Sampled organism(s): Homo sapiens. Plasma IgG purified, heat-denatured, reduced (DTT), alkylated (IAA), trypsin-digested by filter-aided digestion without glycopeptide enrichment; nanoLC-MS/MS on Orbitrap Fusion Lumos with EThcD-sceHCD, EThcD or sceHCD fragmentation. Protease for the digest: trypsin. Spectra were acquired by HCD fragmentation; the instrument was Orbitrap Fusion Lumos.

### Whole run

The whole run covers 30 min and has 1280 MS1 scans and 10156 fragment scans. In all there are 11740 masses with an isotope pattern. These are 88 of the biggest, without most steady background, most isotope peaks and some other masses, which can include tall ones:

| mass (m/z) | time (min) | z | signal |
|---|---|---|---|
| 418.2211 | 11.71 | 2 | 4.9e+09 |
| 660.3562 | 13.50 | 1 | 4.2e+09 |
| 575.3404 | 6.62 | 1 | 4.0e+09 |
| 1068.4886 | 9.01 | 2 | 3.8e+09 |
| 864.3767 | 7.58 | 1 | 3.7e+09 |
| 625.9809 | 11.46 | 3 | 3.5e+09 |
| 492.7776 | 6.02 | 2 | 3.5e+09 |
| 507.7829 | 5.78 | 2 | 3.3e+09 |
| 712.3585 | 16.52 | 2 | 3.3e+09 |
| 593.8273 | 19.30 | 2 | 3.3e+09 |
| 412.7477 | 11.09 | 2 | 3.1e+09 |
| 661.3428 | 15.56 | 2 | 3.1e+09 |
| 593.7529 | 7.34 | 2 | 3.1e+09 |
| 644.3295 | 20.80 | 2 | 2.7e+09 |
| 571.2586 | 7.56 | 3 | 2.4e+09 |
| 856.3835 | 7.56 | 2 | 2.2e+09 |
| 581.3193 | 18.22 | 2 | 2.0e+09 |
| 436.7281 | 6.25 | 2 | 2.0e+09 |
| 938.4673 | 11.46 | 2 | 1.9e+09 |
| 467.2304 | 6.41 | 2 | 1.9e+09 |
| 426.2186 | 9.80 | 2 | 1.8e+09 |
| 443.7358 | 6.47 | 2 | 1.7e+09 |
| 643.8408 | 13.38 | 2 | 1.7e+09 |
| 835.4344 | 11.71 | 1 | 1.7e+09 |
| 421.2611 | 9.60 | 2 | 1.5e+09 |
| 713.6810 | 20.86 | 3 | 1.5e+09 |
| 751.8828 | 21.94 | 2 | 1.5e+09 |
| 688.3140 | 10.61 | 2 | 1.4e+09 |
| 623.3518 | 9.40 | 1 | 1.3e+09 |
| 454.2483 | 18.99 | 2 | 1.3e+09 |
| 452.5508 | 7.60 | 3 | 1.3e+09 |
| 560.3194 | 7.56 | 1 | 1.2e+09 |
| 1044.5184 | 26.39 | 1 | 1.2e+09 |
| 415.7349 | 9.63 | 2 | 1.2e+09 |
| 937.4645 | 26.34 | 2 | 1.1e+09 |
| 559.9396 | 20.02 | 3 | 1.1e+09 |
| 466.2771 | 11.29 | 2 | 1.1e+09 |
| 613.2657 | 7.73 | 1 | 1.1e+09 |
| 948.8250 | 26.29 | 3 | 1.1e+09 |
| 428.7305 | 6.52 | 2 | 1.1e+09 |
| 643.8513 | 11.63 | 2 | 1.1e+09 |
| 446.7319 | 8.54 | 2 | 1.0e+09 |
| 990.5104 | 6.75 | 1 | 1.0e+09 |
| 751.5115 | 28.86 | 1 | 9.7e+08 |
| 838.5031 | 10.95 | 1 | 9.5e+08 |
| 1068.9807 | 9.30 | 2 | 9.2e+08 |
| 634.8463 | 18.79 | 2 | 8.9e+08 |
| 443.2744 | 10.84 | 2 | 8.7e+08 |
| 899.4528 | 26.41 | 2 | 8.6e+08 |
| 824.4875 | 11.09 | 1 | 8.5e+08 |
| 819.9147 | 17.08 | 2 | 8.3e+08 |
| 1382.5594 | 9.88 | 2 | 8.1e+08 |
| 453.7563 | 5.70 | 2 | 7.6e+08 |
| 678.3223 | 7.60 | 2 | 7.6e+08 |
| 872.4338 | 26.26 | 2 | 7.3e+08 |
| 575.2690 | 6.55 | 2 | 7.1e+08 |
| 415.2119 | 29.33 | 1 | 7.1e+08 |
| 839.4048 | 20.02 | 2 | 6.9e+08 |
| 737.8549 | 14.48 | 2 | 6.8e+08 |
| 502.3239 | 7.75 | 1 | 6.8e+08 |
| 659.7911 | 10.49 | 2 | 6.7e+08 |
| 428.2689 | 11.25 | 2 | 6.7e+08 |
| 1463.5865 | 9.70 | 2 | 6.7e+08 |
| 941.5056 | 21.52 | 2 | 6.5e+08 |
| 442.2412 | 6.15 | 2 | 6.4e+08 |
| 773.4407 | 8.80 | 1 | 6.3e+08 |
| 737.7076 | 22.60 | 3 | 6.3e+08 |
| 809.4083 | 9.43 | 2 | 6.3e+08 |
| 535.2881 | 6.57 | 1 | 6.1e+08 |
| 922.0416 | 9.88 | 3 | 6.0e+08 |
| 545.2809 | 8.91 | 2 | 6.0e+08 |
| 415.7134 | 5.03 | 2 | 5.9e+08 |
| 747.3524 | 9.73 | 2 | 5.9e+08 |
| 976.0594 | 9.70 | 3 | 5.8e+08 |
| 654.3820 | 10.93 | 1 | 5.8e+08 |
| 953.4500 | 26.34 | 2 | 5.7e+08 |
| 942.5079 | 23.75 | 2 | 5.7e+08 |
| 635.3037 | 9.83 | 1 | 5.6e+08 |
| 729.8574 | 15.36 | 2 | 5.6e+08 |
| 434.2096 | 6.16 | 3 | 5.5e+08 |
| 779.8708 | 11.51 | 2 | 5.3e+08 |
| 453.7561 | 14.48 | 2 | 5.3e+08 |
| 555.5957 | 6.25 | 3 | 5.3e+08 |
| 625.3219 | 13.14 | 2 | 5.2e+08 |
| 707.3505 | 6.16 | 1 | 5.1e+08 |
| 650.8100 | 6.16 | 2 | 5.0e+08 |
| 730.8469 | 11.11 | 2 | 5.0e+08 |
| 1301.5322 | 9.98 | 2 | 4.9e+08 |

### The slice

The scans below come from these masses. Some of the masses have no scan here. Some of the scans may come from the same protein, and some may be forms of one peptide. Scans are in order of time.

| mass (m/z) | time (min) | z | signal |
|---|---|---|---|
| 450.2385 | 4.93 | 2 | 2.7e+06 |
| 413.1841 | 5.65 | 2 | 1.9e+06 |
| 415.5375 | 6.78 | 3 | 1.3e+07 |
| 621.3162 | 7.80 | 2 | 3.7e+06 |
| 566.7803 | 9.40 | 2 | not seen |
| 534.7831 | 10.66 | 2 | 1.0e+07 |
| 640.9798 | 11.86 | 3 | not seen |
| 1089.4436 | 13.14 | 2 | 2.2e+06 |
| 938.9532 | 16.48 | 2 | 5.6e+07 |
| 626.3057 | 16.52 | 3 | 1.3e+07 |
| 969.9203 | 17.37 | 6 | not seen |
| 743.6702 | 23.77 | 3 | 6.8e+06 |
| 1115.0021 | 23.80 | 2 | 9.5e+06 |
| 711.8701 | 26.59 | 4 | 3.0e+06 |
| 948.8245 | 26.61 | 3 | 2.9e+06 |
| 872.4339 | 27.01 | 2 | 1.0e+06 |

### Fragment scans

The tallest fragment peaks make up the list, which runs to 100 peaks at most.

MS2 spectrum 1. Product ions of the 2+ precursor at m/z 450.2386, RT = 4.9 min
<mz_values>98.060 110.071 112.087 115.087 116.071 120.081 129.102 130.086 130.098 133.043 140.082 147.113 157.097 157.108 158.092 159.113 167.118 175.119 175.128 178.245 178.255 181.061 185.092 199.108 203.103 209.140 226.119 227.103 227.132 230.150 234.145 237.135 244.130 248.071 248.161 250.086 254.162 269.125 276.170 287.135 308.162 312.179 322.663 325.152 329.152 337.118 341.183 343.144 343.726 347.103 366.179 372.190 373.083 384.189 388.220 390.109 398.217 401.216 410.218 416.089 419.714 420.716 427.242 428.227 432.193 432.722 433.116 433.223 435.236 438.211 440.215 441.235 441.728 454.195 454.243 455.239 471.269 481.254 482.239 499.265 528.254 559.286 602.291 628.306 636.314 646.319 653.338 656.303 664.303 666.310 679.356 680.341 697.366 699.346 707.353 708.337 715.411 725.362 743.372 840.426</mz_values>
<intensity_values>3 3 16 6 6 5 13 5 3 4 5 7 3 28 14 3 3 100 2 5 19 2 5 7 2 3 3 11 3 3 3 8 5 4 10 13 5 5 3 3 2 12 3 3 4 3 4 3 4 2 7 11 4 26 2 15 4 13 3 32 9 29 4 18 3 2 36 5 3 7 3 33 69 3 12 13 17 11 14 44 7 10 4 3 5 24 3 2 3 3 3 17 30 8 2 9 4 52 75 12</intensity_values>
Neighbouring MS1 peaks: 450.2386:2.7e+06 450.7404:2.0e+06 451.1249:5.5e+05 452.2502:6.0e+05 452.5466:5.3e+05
Peptide: RPSGVP[Oxidation]DR
Probability: 0.70
Competing matches: nothing close
Source protein: Immunoglobulin lambda-1 light chain (P0DOX8) (or a close relative), if the peptide is right
Peak labels: y1 at 175.119, y7 at 743.372, prec-NH3++ at 441.728, b7 at 725.362, prec-H2O++ at 441.235, a7 at 697.366, y1-H2O at 157.108, y6 at 646.319, immonium R-NH3 at 112.087, y1-NH3 at 158.092, y7++ at 372.190, y5 at 559.286, b7-NH3 at 708.337, b2-NH3 at 237.135, int SGV at 244.130, b2 at 254.162, int PSGV at 341.183, b4 at 398.217, int SGV-H2O at 226.119, y6-H2O at 628.306, b7-H2O at 707.353

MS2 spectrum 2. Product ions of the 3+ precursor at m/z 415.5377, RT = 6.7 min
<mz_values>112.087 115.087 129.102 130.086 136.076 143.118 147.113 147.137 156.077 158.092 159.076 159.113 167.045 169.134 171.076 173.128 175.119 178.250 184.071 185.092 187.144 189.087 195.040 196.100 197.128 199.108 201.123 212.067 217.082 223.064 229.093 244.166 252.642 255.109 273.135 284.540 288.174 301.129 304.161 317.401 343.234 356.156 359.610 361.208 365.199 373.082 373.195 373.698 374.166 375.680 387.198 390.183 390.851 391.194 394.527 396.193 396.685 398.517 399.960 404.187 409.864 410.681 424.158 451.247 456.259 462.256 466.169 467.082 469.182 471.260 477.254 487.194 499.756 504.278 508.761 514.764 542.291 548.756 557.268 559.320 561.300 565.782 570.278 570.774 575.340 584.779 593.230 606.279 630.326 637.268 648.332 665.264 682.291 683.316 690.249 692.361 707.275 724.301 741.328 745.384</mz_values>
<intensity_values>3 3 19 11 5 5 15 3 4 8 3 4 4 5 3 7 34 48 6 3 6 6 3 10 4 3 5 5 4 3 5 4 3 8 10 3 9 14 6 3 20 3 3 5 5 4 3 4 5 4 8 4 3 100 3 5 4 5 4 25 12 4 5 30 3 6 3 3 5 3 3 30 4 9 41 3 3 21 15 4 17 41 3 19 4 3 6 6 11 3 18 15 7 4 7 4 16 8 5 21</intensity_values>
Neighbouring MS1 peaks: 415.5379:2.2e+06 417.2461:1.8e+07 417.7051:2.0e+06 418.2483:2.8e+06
Peptide: NNN[Deamidated]RPSGISER
Probability: 0.99
Competing matches: nothing close
Source protein: Immunoglobulin lambda variable 10-54 (IGLV10-54, A0A075B6I4)
Peak labels: y3 at 391.194, y10++ at 565.782, y9++ at 508.761, y1 at 175.119, y8++ at 451.247, y7 at 745.384, y6 at 648.332, y5 at 561.300, y10-NH3++ at 557.268, prec-NH3+++ at 409.864, y6-H2O at 630.326, y3++ at 196.100, y4 at 504.278, y1-NH3 at 158.092, b7-NH3 at 724.301, int IS-CO at 173.128, y2 at 304.161, int SE-CO at 189.087, b2-NH3 at 212.067, b7 at 741.328, y3-NH3 at 374.166, int IS at 201.123, b2 at 229.093, y9-H2O++ at 499.756, int SE at 217.082, y4++ at 252.642, int PS at 185.092, y7++ at 373.195, immonium R-NH3 at 112.087

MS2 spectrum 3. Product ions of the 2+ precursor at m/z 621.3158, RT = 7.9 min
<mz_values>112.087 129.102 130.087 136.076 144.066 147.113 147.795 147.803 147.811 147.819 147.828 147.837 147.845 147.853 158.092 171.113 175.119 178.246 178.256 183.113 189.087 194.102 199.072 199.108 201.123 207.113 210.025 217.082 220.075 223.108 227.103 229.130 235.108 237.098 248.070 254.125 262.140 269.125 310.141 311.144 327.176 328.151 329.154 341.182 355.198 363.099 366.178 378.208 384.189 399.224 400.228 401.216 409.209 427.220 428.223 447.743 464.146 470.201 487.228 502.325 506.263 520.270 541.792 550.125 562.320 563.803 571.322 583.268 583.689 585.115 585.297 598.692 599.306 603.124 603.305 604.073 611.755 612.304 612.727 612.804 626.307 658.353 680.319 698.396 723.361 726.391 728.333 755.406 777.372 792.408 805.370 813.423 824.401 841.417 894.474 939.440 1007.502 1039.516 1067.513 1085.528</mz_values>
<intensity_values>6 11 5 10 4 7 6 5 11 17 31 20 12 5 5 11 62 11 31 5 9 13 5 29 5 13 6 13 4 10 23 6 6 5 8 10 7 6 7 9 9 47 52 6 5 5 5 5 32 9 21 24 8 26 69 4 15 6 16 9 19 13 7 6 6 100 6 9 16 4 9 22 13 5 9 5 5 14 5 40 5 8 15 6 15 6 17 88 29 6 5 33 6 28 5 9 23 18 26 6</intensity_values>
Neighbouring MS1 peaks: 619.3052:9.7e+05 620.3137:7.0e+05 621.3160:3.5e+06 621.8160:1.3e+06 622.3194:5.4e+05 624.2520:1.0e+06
Peptide: none found

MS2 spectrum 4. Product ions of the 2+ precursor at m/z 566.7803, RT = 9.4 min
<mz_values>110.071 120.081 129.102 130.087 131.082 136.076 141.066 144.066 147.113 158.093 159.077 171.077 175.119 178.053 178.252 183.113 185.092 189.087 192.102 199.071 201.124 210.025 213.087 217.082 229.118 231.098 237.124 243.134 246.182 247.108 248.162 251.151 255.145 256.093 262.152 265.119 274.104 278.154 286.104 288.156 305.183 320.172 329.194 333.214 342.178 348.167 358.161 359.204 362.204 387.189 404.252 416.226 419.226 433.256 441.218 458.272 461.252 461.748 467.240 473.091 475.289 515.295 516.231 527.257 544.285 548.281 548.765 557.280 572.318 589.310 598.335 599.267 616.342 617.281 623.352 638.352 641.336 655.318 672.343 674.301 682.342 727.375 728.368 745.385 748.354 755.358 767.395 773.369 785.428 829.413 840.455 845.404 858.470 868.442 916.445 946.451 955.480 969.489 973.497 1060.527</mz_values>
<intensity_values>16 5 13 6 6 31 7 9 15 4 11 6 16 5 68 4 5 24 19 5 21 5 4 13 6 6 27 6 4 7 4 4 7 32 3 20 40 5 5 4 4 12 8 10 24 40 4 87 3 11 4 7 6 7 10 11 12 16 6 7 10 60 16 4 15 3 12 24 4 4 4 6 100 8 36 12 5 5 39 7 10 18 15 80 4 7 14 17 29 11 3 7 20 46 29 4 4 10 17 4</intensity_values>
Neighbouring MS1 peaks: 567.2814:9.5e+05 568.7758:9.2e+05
Peptide: YTTEYAASVK
Probability: 0.90
Competing matches: nothing close
Source protein: Immunoglobulin heavy variable 3-72 (IGHV3-72, A0A0B4J1Y9)
Peak labels: y8 at 868.442, immonium Y at 136.076, a2 at 237.124, b2 at 265.119, y1 at 147.113, y7 at 767.395, y1-H2O at 129.102, y6 at 638.352, y9 at 969.489, y3 at 333.214, y5 at 475.289, b2-H2O at 247.108, y1-NH3 at 130.087, y4 at 404.252, y2 at 246.182

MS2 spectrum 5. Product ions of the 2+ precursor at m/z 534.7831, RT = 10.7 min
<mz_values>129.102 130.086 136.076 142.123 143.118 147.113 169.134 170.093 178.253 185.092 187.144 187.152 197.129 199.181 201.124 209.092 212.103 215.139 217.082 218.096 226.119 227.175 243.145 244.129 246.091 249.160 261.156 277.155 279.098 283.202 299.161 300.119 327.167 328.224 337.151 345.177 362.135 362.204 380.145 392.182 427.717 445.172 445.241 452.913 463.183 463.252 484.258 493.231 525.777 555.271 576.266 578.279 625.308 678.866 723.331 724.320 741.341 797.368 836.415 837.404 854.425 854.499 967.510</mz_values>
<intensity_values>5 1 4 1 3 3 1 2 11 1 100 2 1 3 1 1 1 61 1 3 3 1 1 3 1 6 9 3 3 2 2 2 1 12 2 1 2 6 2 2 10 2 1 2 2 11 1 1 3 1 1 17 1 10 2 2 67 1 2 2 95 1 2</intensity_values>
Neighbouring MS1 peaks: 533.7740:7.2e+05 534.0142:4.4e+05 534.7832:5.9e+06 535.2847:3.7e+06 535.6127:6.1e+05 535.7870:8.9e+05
Peptide: unidentified

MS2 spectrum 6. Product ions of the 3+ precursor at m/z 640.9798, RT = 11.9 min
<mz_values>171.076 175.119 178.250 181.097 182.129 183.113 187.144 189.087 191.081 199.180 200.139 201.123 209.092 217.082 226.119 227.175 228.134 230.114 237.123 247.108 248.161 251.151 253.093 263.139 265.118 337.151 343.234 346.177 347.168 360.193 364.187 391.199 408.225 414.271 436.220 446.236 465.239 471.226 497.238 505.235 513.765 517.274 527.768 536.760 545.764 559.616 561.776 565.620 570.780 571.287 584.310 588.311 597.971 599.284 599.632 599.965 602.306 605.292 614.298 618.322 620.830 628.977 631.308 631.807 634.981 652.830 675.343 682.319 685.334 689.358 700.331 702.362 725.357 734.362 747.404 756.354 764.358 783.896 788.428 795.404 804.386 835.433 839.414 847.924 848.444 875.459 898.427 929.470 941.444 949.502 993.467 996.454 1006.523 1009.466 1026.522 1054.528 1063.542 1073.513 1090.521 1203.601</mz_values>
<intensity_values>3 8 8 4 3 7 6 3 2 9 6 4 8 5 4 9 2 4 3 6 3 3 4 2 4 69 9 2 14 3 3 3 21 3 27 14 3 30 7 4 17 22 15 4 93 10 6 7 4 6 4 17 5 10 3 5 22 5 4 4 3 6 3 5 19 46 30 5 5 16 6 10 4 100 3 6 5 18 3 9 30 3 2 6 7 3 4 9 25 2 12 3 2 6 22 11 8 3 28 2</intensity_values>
Peptide: EPQVYTLPPSREEM[Oxidation]TK
Probability: 0.85
Competing matches: nothing close
Source protein: Immunoglobulin heavy constant gamma 2 (IGHG2, P01859) (or a close relative)
Peak labels: y12++ at 734.362, y9++ at 545.764, b3-H2O at 337.151, y11++ at 652.830, y9 at 1090.521, b4-H2O at 436.220, y10++ at 602.306, y9-CH4SO at 1026.522, prec-H2O+++ at 634.981, y13++ at 783.896, y9-CH4SO++ at 513.765, y8 at 993.467, y12-CH4SO++ at 702.362, b5-H2O at 599.284, y8-CH4SO at 929.470, b2-H2O at 209.092, y14+++ at 565.620, y8++ at 497.238, int QV-CO at 200.139, int YT-H2O at 247.108, b6-H2O at 700.331, y14++ at 847.924, y15+++ at 597.971, int YT at 265.118, int PQ at 226.119, y9-H2O++ at 536.760, y12-H2O++ at 725.357, y8-CH4SO++ at 465.239, int QVY at 391.199, y11-CH4SO++ at 620.830, int YT-CO at 237.123, int VYT at 364.187, y2 at 248.161, int VYT-H2O at 346.177, int VY at 263.139, y10 at 1203.601, y14-NH3++ at 839.414, int QV at 228.134

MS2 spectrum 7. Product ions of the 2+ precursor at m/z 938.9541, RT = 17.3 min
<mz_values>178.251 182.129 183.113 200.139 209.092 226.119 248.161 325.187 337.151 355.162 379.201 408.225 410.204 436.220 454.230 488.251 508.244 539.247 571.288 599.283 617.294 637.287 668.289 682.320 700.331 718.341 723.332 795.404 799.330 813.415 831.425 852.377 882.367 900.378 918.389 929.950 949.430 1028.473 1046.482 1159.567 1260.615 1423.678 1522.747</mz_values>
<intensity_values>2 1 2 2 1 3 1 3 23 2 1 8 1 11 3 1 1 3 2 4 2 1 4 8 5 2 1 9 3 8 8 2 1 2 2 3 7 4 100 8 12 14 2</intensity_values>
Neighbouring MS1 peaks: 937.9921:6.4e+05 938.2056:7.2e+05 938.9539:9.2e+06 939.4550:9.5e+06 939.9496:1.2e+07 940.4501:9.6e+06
Peptide: EPQVYTLPPSQEEMTK
Probability: 0.99
Competing matches: nothing close
Source protein: Immunoglobulin heavy constant gamma 4 (IGHG4, P01861)
Peak labels: y9 at 1046.482, b3-H2O at 337.151, y12 at 1423.678, y11 at 1260.615, b4-H2O at 436.220, y10 at 1159.567, b7-H2O at 813.415, b7 at 831.425, y8 at 949.430, b6-H2O at 700.331, b5-H2O at 599.283, int PPSQEE at 668.289, y9-H2O at 1028.473, int PQ at 226.119, b4 at 454.230, int PQV at 325.187, int PPSQE at 539.247, prec-H2O++ at 929.950, y13 at 1522.747, b3 at 355.162, y7 at 852.377, b5 at 617.294, b6 at 718.341, int PPSQ at 410.204, b2-H2O at 209.092, y5 at 637.287, y2 at 248.161, y4 at 508.244, y3 at 379.201, int PQVY at 488.251

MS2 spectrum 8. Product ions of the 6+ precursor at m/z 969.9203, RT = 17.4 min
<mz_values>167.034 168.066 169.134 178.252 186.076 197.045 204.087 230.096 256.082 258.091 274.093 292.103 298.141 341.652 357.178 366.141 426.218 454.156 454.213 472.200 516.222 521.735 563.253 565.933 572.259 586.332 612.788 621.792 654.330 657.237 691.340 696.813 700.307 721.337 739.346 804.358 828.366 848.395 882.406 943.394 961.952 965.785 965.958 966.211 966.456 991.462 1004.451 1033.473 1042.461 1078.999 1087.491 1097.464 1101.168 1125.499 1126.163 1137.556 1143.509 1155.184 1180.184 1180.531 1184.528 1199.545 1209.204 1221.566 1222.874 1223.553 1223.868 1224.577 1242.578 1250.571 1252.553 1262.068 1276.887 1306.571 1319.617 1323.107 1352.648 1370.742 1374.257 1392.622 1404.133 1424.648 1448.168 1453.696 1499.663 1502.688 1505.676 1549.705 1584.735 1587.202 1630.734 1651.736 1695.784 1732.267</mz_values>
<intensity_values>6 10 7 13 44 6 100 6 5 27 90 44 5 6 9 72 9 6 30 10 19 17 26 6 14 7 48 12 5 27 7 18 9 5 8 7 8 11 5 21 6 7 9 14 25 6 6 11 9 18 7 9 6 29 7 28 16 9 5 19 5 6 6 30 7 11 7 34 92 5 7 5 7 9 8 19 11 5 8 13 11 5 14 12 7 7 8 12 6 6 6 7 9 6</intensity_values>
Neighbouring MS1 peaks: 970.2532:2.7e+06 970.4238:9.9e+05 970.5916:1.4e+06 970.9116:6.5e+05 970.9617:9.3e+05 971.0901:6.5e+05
Peptide: not identified

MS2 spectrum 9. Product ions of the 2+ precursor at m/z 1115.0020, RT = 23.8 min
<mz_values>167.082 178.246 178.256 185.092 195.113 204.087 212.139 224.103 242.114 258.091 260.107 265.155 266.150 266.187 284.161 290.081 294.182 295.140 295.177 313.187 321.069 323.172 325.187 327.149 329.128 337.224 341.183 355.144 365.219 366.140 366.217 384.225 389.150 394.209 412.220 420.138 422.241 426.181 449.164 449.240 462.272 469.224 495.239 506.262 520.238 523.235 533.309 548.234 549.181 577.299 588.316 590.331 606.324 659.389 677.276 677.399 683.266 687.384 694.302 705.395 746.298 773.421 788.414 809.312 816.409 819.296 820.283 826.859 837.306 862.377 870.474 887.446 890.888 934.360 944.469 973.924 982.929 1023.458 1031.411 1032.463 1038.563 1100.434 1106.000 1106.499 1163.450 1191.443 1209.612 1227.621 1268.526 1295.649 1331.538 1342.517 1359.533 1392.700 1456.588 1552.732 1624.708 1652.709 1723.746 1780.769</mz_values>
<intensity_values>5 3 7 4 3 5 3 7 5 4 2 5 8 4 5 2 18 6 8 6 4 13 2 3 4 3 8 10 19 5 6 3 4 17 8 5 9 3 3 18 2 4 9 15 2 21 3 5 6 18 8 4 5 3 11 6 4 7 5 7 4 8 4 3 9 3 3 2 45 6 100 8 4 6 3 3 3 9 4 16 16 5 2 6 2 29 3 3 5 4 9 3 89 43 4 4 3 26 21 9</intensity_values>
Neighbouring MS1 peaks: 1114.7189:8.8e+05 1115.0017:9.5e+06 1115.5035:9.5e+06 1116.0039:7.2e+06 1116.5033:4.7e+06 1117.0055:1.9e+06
Peptide: KC[Carbamidomethyl]C[Carbamidomethyl]VEC[Carbamidomethyl]PPC[Carbamidomethyl]PAPPVAGPSVF
Probability: 0.99
Competing matches: nothing close
Source protein: Immunoglobulin heavy constant gamma 2 (IGHG2, P01859)
Peak labels: y9 at 870.474, b11 at 1359.533, b6 at 837.306, y14 at 1392.700, b9 at 1191.443, b14 at 1652.709, int PPC[Carbamidomethyl]PA at 523.235, b15 at 1723.746, int APPV at 365.219, y4 at 449.240, y6 at 577.299, int PPV at 294.182, y11 at 1038.563, b19++ at 1032.463, y5 at 506.262, b5 at 677.276, int C[Carbamidomethyl]PP at 355.144, b16 at 1780.769, a11 at 1331.538, b19-H2O++ at 1023.458, int PPVAG at 422.241, int PAP at 266.150, y8 at 773.421, int GPSV at 341.183, int GPS-H2O at 224.103, b15++ at 862.377, b7 at 934.360, prec-NH3++ at 1106.499, int C[Carbamidomethyl]C[Carbamidomethyl]VE at 549.181, int GPS at 242.114, int PSV at 284.161, int C[Carbamidomethyl]C[Carbamidomethyl]V at 420.138, int PS-H2O at 167.082, y2 at 265.155, b4 at 548.234, b12 at 1456.588, int PS at 185.092, y13 at 1295.649, b8 at 1031.411, y15 at 1552.732, b16++ at 890.888, int C[Carbamidomethyl]VE at 389.150, int C[Carbamidomethyl]C[Carbamidomethyl] at 321.069, int C[Carbamidomethyl]PA at 329.128, int C[Carbamidomethyl]P at 258.091, int PC[Carbamidomethyl]PA at 426.181, int PP at 195.113, int PAPPVA at 533.309, b11-NH3 at 1342.517, b6-H2O at 819.296, b18-H2O++ at 973.924, a14 at 1624.708, b6-NH3 at 820.283, a6 at 809.312, b3 at 449.164, b18++ at 982.929, int PVAG at 325.187, prec-H2O++ at 1106.000, int EC[Carbamidomethyl] at 290.081, a9 at 1163.450, a4 at 520.238, int C[Carbamidomethyl]V at 260.107, int PAPPV at 462.272, b14++ at 826.859

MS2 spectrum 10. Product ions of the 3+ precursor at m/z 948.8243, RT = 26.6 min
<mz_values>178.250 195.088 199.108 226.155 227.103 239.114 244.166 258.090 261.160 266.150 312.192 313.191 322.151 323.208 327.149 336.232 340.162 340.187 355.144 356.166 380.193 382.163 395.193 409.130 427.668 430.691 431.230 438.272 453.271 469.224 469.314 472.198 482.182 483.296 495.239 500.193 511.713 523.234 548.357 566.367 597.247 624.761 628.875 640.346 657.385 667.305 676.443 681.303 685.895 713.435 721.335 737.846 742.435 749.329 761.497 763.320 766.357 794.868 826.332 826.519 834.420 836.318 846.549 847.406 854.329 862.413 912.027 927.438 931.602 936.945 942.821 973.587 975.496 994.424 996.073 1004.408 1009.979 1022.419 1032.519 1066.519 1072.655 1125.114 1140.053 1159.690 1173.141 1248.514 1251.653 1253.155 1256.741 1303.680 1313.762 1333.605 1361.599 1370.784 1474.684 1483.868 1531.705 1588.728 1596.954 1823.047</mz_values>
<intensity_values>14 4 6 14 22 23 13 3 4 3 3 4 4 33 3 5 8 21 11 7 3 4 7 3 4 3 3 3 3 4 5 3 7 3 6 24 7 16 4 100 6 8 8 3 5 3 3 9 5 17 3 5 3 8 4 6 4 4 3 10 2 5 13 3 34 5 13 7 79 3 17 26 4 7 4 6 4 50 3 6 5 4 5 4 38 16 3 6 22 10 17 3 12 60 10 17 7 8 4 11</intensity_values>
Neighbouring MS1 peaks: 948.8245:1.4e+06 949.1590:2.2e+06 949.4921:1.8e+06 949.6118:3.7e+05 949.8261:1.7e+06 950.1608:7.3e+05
Peptide: THTC[Carbamidomethyl]PPC[Carbamidomethyl]PAPELLGGPSVFLFPPKPK
Probability: 0.99
Competing matches: nothing close
Source protein: Immunoglobulin gamma-1 heavy chain (P0DOX5) (or a close relative)
Peak labels: y5 at 566.367, y13 at 1370.784, b9 at 1022.419, y22++ at 1173.141, b7 at 854.329, int PPK at 323.208, y8 at 973.587, b4 at 500.193, b2 at 239.114, int PE at 227.103, y11 at 1256.741, int PEL at 340.187, y6 at 713.435, prec-H2O+++ at 942.821, y14 at 1483.868, y12 at 1313.762, b11 at 1248.514, int PPC[Carbamidomethyl]PA at 523.234, y2-H2O at 226.155, y2 at 244.166, y17++ at 912.027, b12 at 1361.599, y17 at 1823.047, int C[Carbamidomethyl]PP at 355.144, b13 at 1474.684, y7 at 826.519, y24++ at 1303.680, b12++ at 681.303, b15 at 1588.728, b11++ at 624.761, b3 at 340.162, y11++ at 628.875, b14 at 1531.705, a9 at 994.424, int PAPE at 395.193, b9++ at 511.713, b4-H2O at 482.182, b18-H2O++ at 927.438, int PE-CO at 199.108, b9-H2O at 1004.408, y23++ at 1253.155, b5 at 597.247, b20++ at 1066.519, y4 at 469.314, y9 at 1072.655, y13++ at 685.895, y12++ at 657.385, b13++ at 737.846, b7-H2O at 836.318, b21++ at 1140.053, y15 at 1596.954, b7++ at 427.668, y19++ at 996.073, int FL at 261.160, b3-H2O at 322.151, b15++ at 794.868, b14++ at 766.357, y10 at 1159.690, b19++ at 1009.979, int PELL at 453.271, int PAP at 266.150, y14++ at 742.435, a12 at 1333.605, int C[Carbamidomethyl]P at 258.090, int PSVF at 431.230, a4 at 472.198, a7 at 826.332

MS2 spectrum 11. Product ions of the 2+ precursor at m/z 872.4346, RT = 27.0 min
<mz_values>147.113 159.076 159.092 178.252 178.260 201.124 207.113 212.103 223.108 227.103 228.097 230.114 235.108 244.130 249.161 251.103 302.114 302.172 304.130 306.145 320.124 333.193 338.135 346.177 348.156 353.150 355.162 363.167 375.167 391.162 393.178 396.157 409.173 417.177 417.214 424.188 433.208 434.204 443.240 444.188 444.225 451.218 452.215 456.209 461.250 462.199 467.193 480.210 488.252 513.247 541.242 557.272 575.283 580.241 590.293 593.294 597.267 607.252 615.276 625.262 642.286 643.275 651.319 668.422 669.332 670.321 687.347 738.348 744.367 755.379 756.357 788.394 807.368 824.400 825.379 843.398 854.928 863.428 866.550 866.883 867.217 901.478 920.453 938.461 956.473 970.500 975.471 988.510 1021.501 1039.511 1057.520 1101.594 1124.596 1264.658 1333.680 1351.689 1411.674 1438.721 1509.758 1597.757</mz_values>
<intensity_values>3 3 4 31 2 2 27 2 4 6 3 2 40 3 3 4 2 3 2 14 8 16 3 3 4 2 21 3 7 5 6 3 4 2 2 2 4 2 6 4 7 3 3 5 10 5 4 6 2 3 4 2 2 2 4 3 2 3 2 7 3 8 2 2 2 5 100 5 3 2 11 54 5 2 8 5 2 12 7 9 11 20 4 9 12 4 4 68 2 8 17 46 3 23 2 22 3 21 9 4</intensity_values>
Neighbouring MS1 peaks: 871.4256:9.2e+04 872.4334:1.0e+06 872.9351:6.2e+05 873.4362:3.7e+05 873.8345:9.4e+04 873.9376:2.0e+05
Peptide: YAASSYLSLTPEQWK
Probability: 0.99
Competing matches: nothing close
Source protein: Immunoglobulin lambda-1 light chain (P0DOX8) (or a close relative)
Peak labels: y5 at 687.347, y8 at 988.510, y6 at 788.394, y9 at 1101.594, b2 at 235.108, a2 at 207.113, y10 at 1264.658, y11 at 1351.689, y12 at 1438.721, int PEQ at 355.162, y7 at 901.478, b10 at 1057.520, y2 at 333.193, b3 at 306.145, prec-H2O++ at 863.428, b9 at 956.473, b7 at 756.357, y3 at 461.250, b9-H2O at 938.461, y13 at 1509.758, b6 at 643.275, b10-H2O at 1039.511, int SSY-H2O at 320.124, b8-H2O at 825.379, y3-NH3 at 444.225, b6-H2O at 625.262, b4-H2O at 375.167, b5 at 480.210, int PE at 227.103, y3-H2O at 443.240, b4 at 393.178, b7-H2O at 738.348, b5-H2O at 462.199, int TPEQ at 456.209, y5-NH3 at 670.321, int PEQW at 541.242, y4 at 590.293, int ASSY at 409.173, int EQW at 444.188, y8-H2O at 970.500, int SY at 251.103, b14 at 1597.757, immonium W at 159.092, int SY-CO at 223.108, b13 at 1411.674, a5 at 452.215, int SSY at 338.135, int SLT at 302.172, y1 at 147.113, int AS at 159.076, int SSYL at 451.218, y13++ at 755.379, a6 at 615.276, int AAS-H2O at 212.103, int AAS at 230.114, y5-H2O at 669.332, y11-H2O at 1333.680, int LS at 201.124

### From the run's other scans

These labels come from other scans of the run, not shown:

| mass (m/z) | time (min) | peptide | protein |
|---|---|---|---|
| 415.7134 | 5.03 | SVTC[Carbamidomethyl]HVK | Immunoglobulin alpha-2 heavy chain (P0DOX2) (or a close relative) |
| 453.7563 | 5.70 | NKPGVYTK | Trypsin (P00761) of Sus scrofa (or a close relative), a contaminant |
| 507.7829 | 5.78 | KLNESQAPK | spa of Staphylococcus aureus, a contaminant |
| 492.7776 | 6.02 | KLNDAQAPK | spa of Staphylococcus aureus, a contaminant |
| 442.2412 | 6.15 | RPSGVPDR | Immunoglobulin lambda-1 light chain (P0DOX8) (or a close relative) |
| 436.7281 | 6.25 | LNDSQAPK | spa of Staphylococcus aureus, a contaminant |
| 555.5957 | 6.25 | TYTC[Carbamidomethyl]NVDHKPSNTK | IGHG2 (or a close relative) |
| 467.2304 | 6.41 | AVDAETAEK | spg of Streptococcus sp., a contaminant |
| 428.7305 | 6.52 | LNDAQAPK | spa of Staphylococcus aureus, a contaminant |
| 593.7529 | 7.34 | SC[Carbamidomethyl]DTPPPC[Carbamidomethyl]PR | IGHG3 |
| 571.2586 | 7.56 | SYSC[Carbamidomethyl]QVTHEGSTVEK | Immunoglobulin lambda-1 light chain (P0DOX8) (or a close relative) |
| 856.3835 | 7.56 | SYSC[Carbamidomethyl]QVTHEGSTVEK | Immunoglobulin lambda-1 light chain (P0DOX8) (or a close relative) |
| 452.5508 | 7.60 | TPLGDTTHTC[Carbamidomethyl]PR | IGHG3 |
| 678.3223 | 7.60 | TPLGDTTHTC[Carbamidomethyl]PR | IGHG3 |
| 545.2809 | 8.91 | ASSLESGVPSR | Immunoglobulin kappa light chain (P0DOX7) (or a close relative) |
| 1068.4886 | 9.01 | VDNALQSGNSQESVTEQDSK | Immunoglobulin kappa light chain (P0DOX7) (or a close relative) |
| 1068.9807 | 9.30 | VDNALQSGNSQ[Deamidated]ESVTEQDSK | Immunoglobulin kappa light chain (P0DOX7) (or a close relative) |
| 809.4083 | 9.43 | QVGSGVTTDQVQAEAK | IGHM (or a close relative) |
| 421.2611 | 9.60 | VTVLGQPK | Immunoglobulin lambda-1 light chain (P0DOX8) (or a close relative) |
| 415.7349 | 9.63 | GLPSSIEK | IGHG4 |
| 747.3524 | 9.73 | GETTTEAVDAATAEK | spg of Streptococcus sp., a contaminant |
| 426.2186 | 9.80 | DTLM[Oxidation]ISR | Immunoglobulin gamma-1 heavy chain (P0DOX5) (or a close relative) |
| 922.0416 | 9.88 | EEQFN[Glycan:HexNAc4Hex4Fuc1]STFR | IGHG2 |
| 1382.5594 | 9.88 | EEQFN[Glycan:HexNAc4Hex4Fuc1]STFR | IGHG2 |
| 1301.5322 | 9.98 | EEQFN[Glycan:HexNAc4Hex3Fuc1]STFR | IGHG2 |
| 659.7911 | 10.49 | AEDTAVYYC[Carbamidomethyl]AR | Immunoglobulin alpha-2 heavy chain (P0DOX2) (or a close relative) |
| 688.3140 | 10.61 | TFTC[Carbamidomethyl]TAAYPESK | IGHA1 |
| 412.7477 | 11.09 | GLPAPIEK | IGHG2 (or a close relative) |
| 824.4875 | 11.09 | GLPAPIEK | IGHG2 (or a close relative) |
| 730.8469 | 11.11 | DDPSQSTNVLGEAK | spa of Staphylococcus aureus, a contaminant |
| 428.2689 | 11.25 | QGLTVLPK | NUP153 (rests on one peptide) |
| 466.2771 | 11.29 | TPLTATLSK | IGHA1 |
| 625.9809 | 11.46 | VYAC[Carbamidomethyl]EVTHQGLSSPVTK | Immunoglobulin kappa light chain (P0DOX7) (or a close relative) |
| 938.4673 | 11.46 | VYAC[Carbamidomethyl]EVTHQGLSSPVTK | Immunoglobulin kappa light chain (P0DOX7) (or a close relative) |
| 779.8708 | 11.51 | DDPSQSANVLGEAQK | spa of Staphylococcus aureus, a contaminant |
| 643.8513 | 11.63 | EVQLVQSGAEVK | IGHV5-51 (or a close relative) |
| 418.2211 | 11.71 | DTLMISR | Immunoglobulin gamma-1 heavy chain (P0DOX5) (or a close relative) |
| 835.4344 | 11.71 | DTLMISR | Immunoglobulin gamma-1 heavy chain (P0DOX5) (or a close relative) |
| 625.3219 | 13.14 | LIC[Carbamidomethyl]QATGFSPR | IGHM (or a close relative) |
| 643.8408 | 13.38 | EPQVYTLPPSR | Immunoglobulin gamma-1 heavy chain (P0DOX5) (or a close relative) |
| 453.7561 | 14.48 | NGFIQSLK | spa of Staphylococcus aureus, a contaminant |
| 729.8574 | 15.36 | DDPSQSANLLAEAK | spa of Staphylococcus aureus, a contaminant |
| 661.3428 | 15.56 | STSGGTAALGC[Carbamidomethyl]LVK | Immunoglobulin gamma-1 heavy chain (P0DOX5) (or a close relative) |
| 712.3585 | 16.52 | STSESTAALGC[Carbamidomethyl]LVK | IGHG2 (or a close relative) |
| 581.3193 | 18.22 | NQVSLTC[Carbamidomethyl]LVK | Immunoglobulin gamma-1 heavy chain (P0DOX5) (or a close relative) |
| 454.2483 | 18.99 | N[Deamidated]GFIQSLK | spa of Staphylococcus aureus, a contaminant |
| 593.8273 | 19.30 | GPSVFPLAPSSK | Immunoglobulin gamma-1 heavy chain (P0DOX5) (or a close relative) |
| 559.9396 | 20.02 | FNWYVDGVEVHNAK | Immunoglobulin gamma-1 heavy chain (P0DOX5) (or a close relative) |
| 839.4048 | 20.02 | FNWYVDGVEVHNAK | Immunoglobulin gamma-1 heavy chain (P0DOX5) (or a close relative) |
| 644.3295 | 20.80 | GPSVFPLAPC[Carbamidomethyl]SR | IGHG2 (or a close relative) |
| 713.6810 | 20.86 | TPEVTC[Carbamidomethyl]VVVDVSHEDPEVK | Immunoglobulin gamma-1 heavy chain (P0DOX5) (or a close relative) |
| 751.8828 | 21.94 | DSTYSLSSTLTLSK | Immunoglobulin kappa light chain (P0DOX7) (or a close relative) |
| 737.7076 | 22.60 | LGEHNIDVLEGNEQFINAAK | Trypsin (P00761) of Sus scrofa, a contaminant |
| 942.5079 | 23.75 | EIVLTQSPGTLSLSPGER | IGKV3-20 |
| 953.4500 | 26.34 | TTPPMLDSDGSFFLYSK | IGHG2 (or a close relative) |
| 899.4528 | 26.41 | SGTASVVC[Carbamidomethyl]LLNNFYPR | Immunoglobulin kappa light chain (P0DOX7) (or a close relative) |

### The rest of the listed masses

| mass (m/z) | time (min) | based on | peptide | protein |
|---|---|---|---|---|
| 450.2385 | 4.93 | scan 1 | RPSGVP[Oxidation]DR (uncertain) | Immunoglobulin lambda-1 light chain (P0DOX8) (or a close relative), if the peptide is right |
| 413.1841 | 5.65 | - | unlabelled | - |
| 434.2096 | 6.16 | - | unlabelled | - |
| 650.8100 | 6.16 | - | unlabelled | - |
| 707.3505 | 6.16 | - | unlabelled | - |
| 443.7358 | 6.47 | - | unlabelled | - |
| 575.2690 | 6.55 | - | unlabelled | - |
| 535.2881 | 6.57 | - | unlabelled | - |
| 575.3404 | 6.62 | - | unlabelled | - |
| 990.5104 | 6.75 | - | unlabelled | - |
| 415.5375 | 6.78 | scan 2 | NNN[Deamidated]RPSGISER | IGLV10-54 |
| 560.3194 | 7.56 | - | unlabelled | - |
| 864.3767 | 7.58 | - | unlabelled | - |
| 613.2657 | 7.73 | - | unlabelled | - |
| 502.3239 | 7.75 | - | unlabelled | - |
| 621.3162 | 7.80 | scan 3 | unlabelled | - |
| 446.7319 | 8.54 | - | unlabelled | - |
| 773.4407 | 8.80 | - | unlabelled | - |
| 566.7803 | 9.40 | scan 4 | YTTEYAASVK | IGHV3-72 |
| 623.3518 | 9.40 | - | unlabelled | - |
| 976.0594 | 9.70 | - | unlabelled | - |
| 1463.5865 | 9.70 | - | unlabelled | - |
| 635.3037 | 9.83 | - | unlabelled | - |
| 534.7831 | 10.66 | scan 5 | unlabelled | - |
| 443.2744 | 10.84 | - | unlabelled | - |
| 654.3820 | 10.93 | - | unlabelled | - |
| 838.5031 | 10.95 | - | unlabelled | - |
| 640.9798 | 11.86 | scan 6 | EPQVYTLPPSREEM[Oxidation]TK | IGHG2 (or a close relative) |
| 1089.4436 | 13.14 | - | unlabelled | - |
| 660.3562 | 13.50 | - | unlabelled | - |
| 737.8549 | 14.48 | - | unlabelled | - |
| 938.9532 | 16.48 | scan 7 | EPQVYTLPPSQEEMTK | IGHG4 |
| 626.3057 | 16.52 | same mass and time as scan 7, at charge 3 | EPQVYTLPPSQEEMTK | IGHG4 |
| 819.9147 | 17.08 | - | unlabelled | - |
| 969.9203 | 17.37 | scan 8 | unlabelled | - |
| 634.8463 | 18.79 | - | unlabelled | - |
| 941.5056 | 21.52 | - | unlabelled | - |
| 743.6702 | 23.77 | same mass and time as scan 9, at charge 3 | KC[Carbamidomethyl]C[Carbamidomethyl]VEC[Carbamidomethyl]PPC[Carbamidomethyl]PAPPVAGPSVF | IGHG2 |
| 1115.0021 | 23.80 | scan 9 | KC[Carbamidomethyl]C[Carbamidomethyl]VEC[Carbamidomethyl]PPC[Carbamidomethyl]PAPPVAGPSVF | IGHG2 |
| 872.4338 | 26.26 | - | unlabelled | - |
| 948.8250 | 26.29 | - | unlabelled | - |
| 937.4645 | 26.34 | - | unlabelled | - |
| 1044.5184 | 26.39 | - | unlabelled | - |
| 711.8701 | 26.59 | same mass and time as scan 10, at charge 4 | THTC[Carbamidomethyl]PPC[Carbamidomethyl]PAPELLGGPSVFLFPPKPK | Immunoglobulin gamma-1 heavy chain (P0DOX5) (or a close relative) |
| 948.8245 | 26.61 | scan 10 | THTC[Carbamidomethyl]PPC[Carbamidomethyl]PAPELLGGPSVFLFPPKPK | Immunoglobulin gamma-1 heavy chain (P0DOX5) (or a close relative) |
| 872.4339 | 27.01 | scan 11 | YAASSYLSLTPEQWK | Immunoglobulin lambda-1 light chain (P0DOX8) (or a close relative) |
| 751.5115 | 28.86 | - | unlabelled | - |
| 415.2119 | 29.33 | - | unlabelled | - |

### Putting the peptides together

- Scans 6 and 9: 2 peptides of Immunoglobulin heavy constant gamma 2 (IGHG2, P01859). These scans cover residues 101-120 and 224-239 of its 395 residues. 1 of the peptides could also come from a close relative.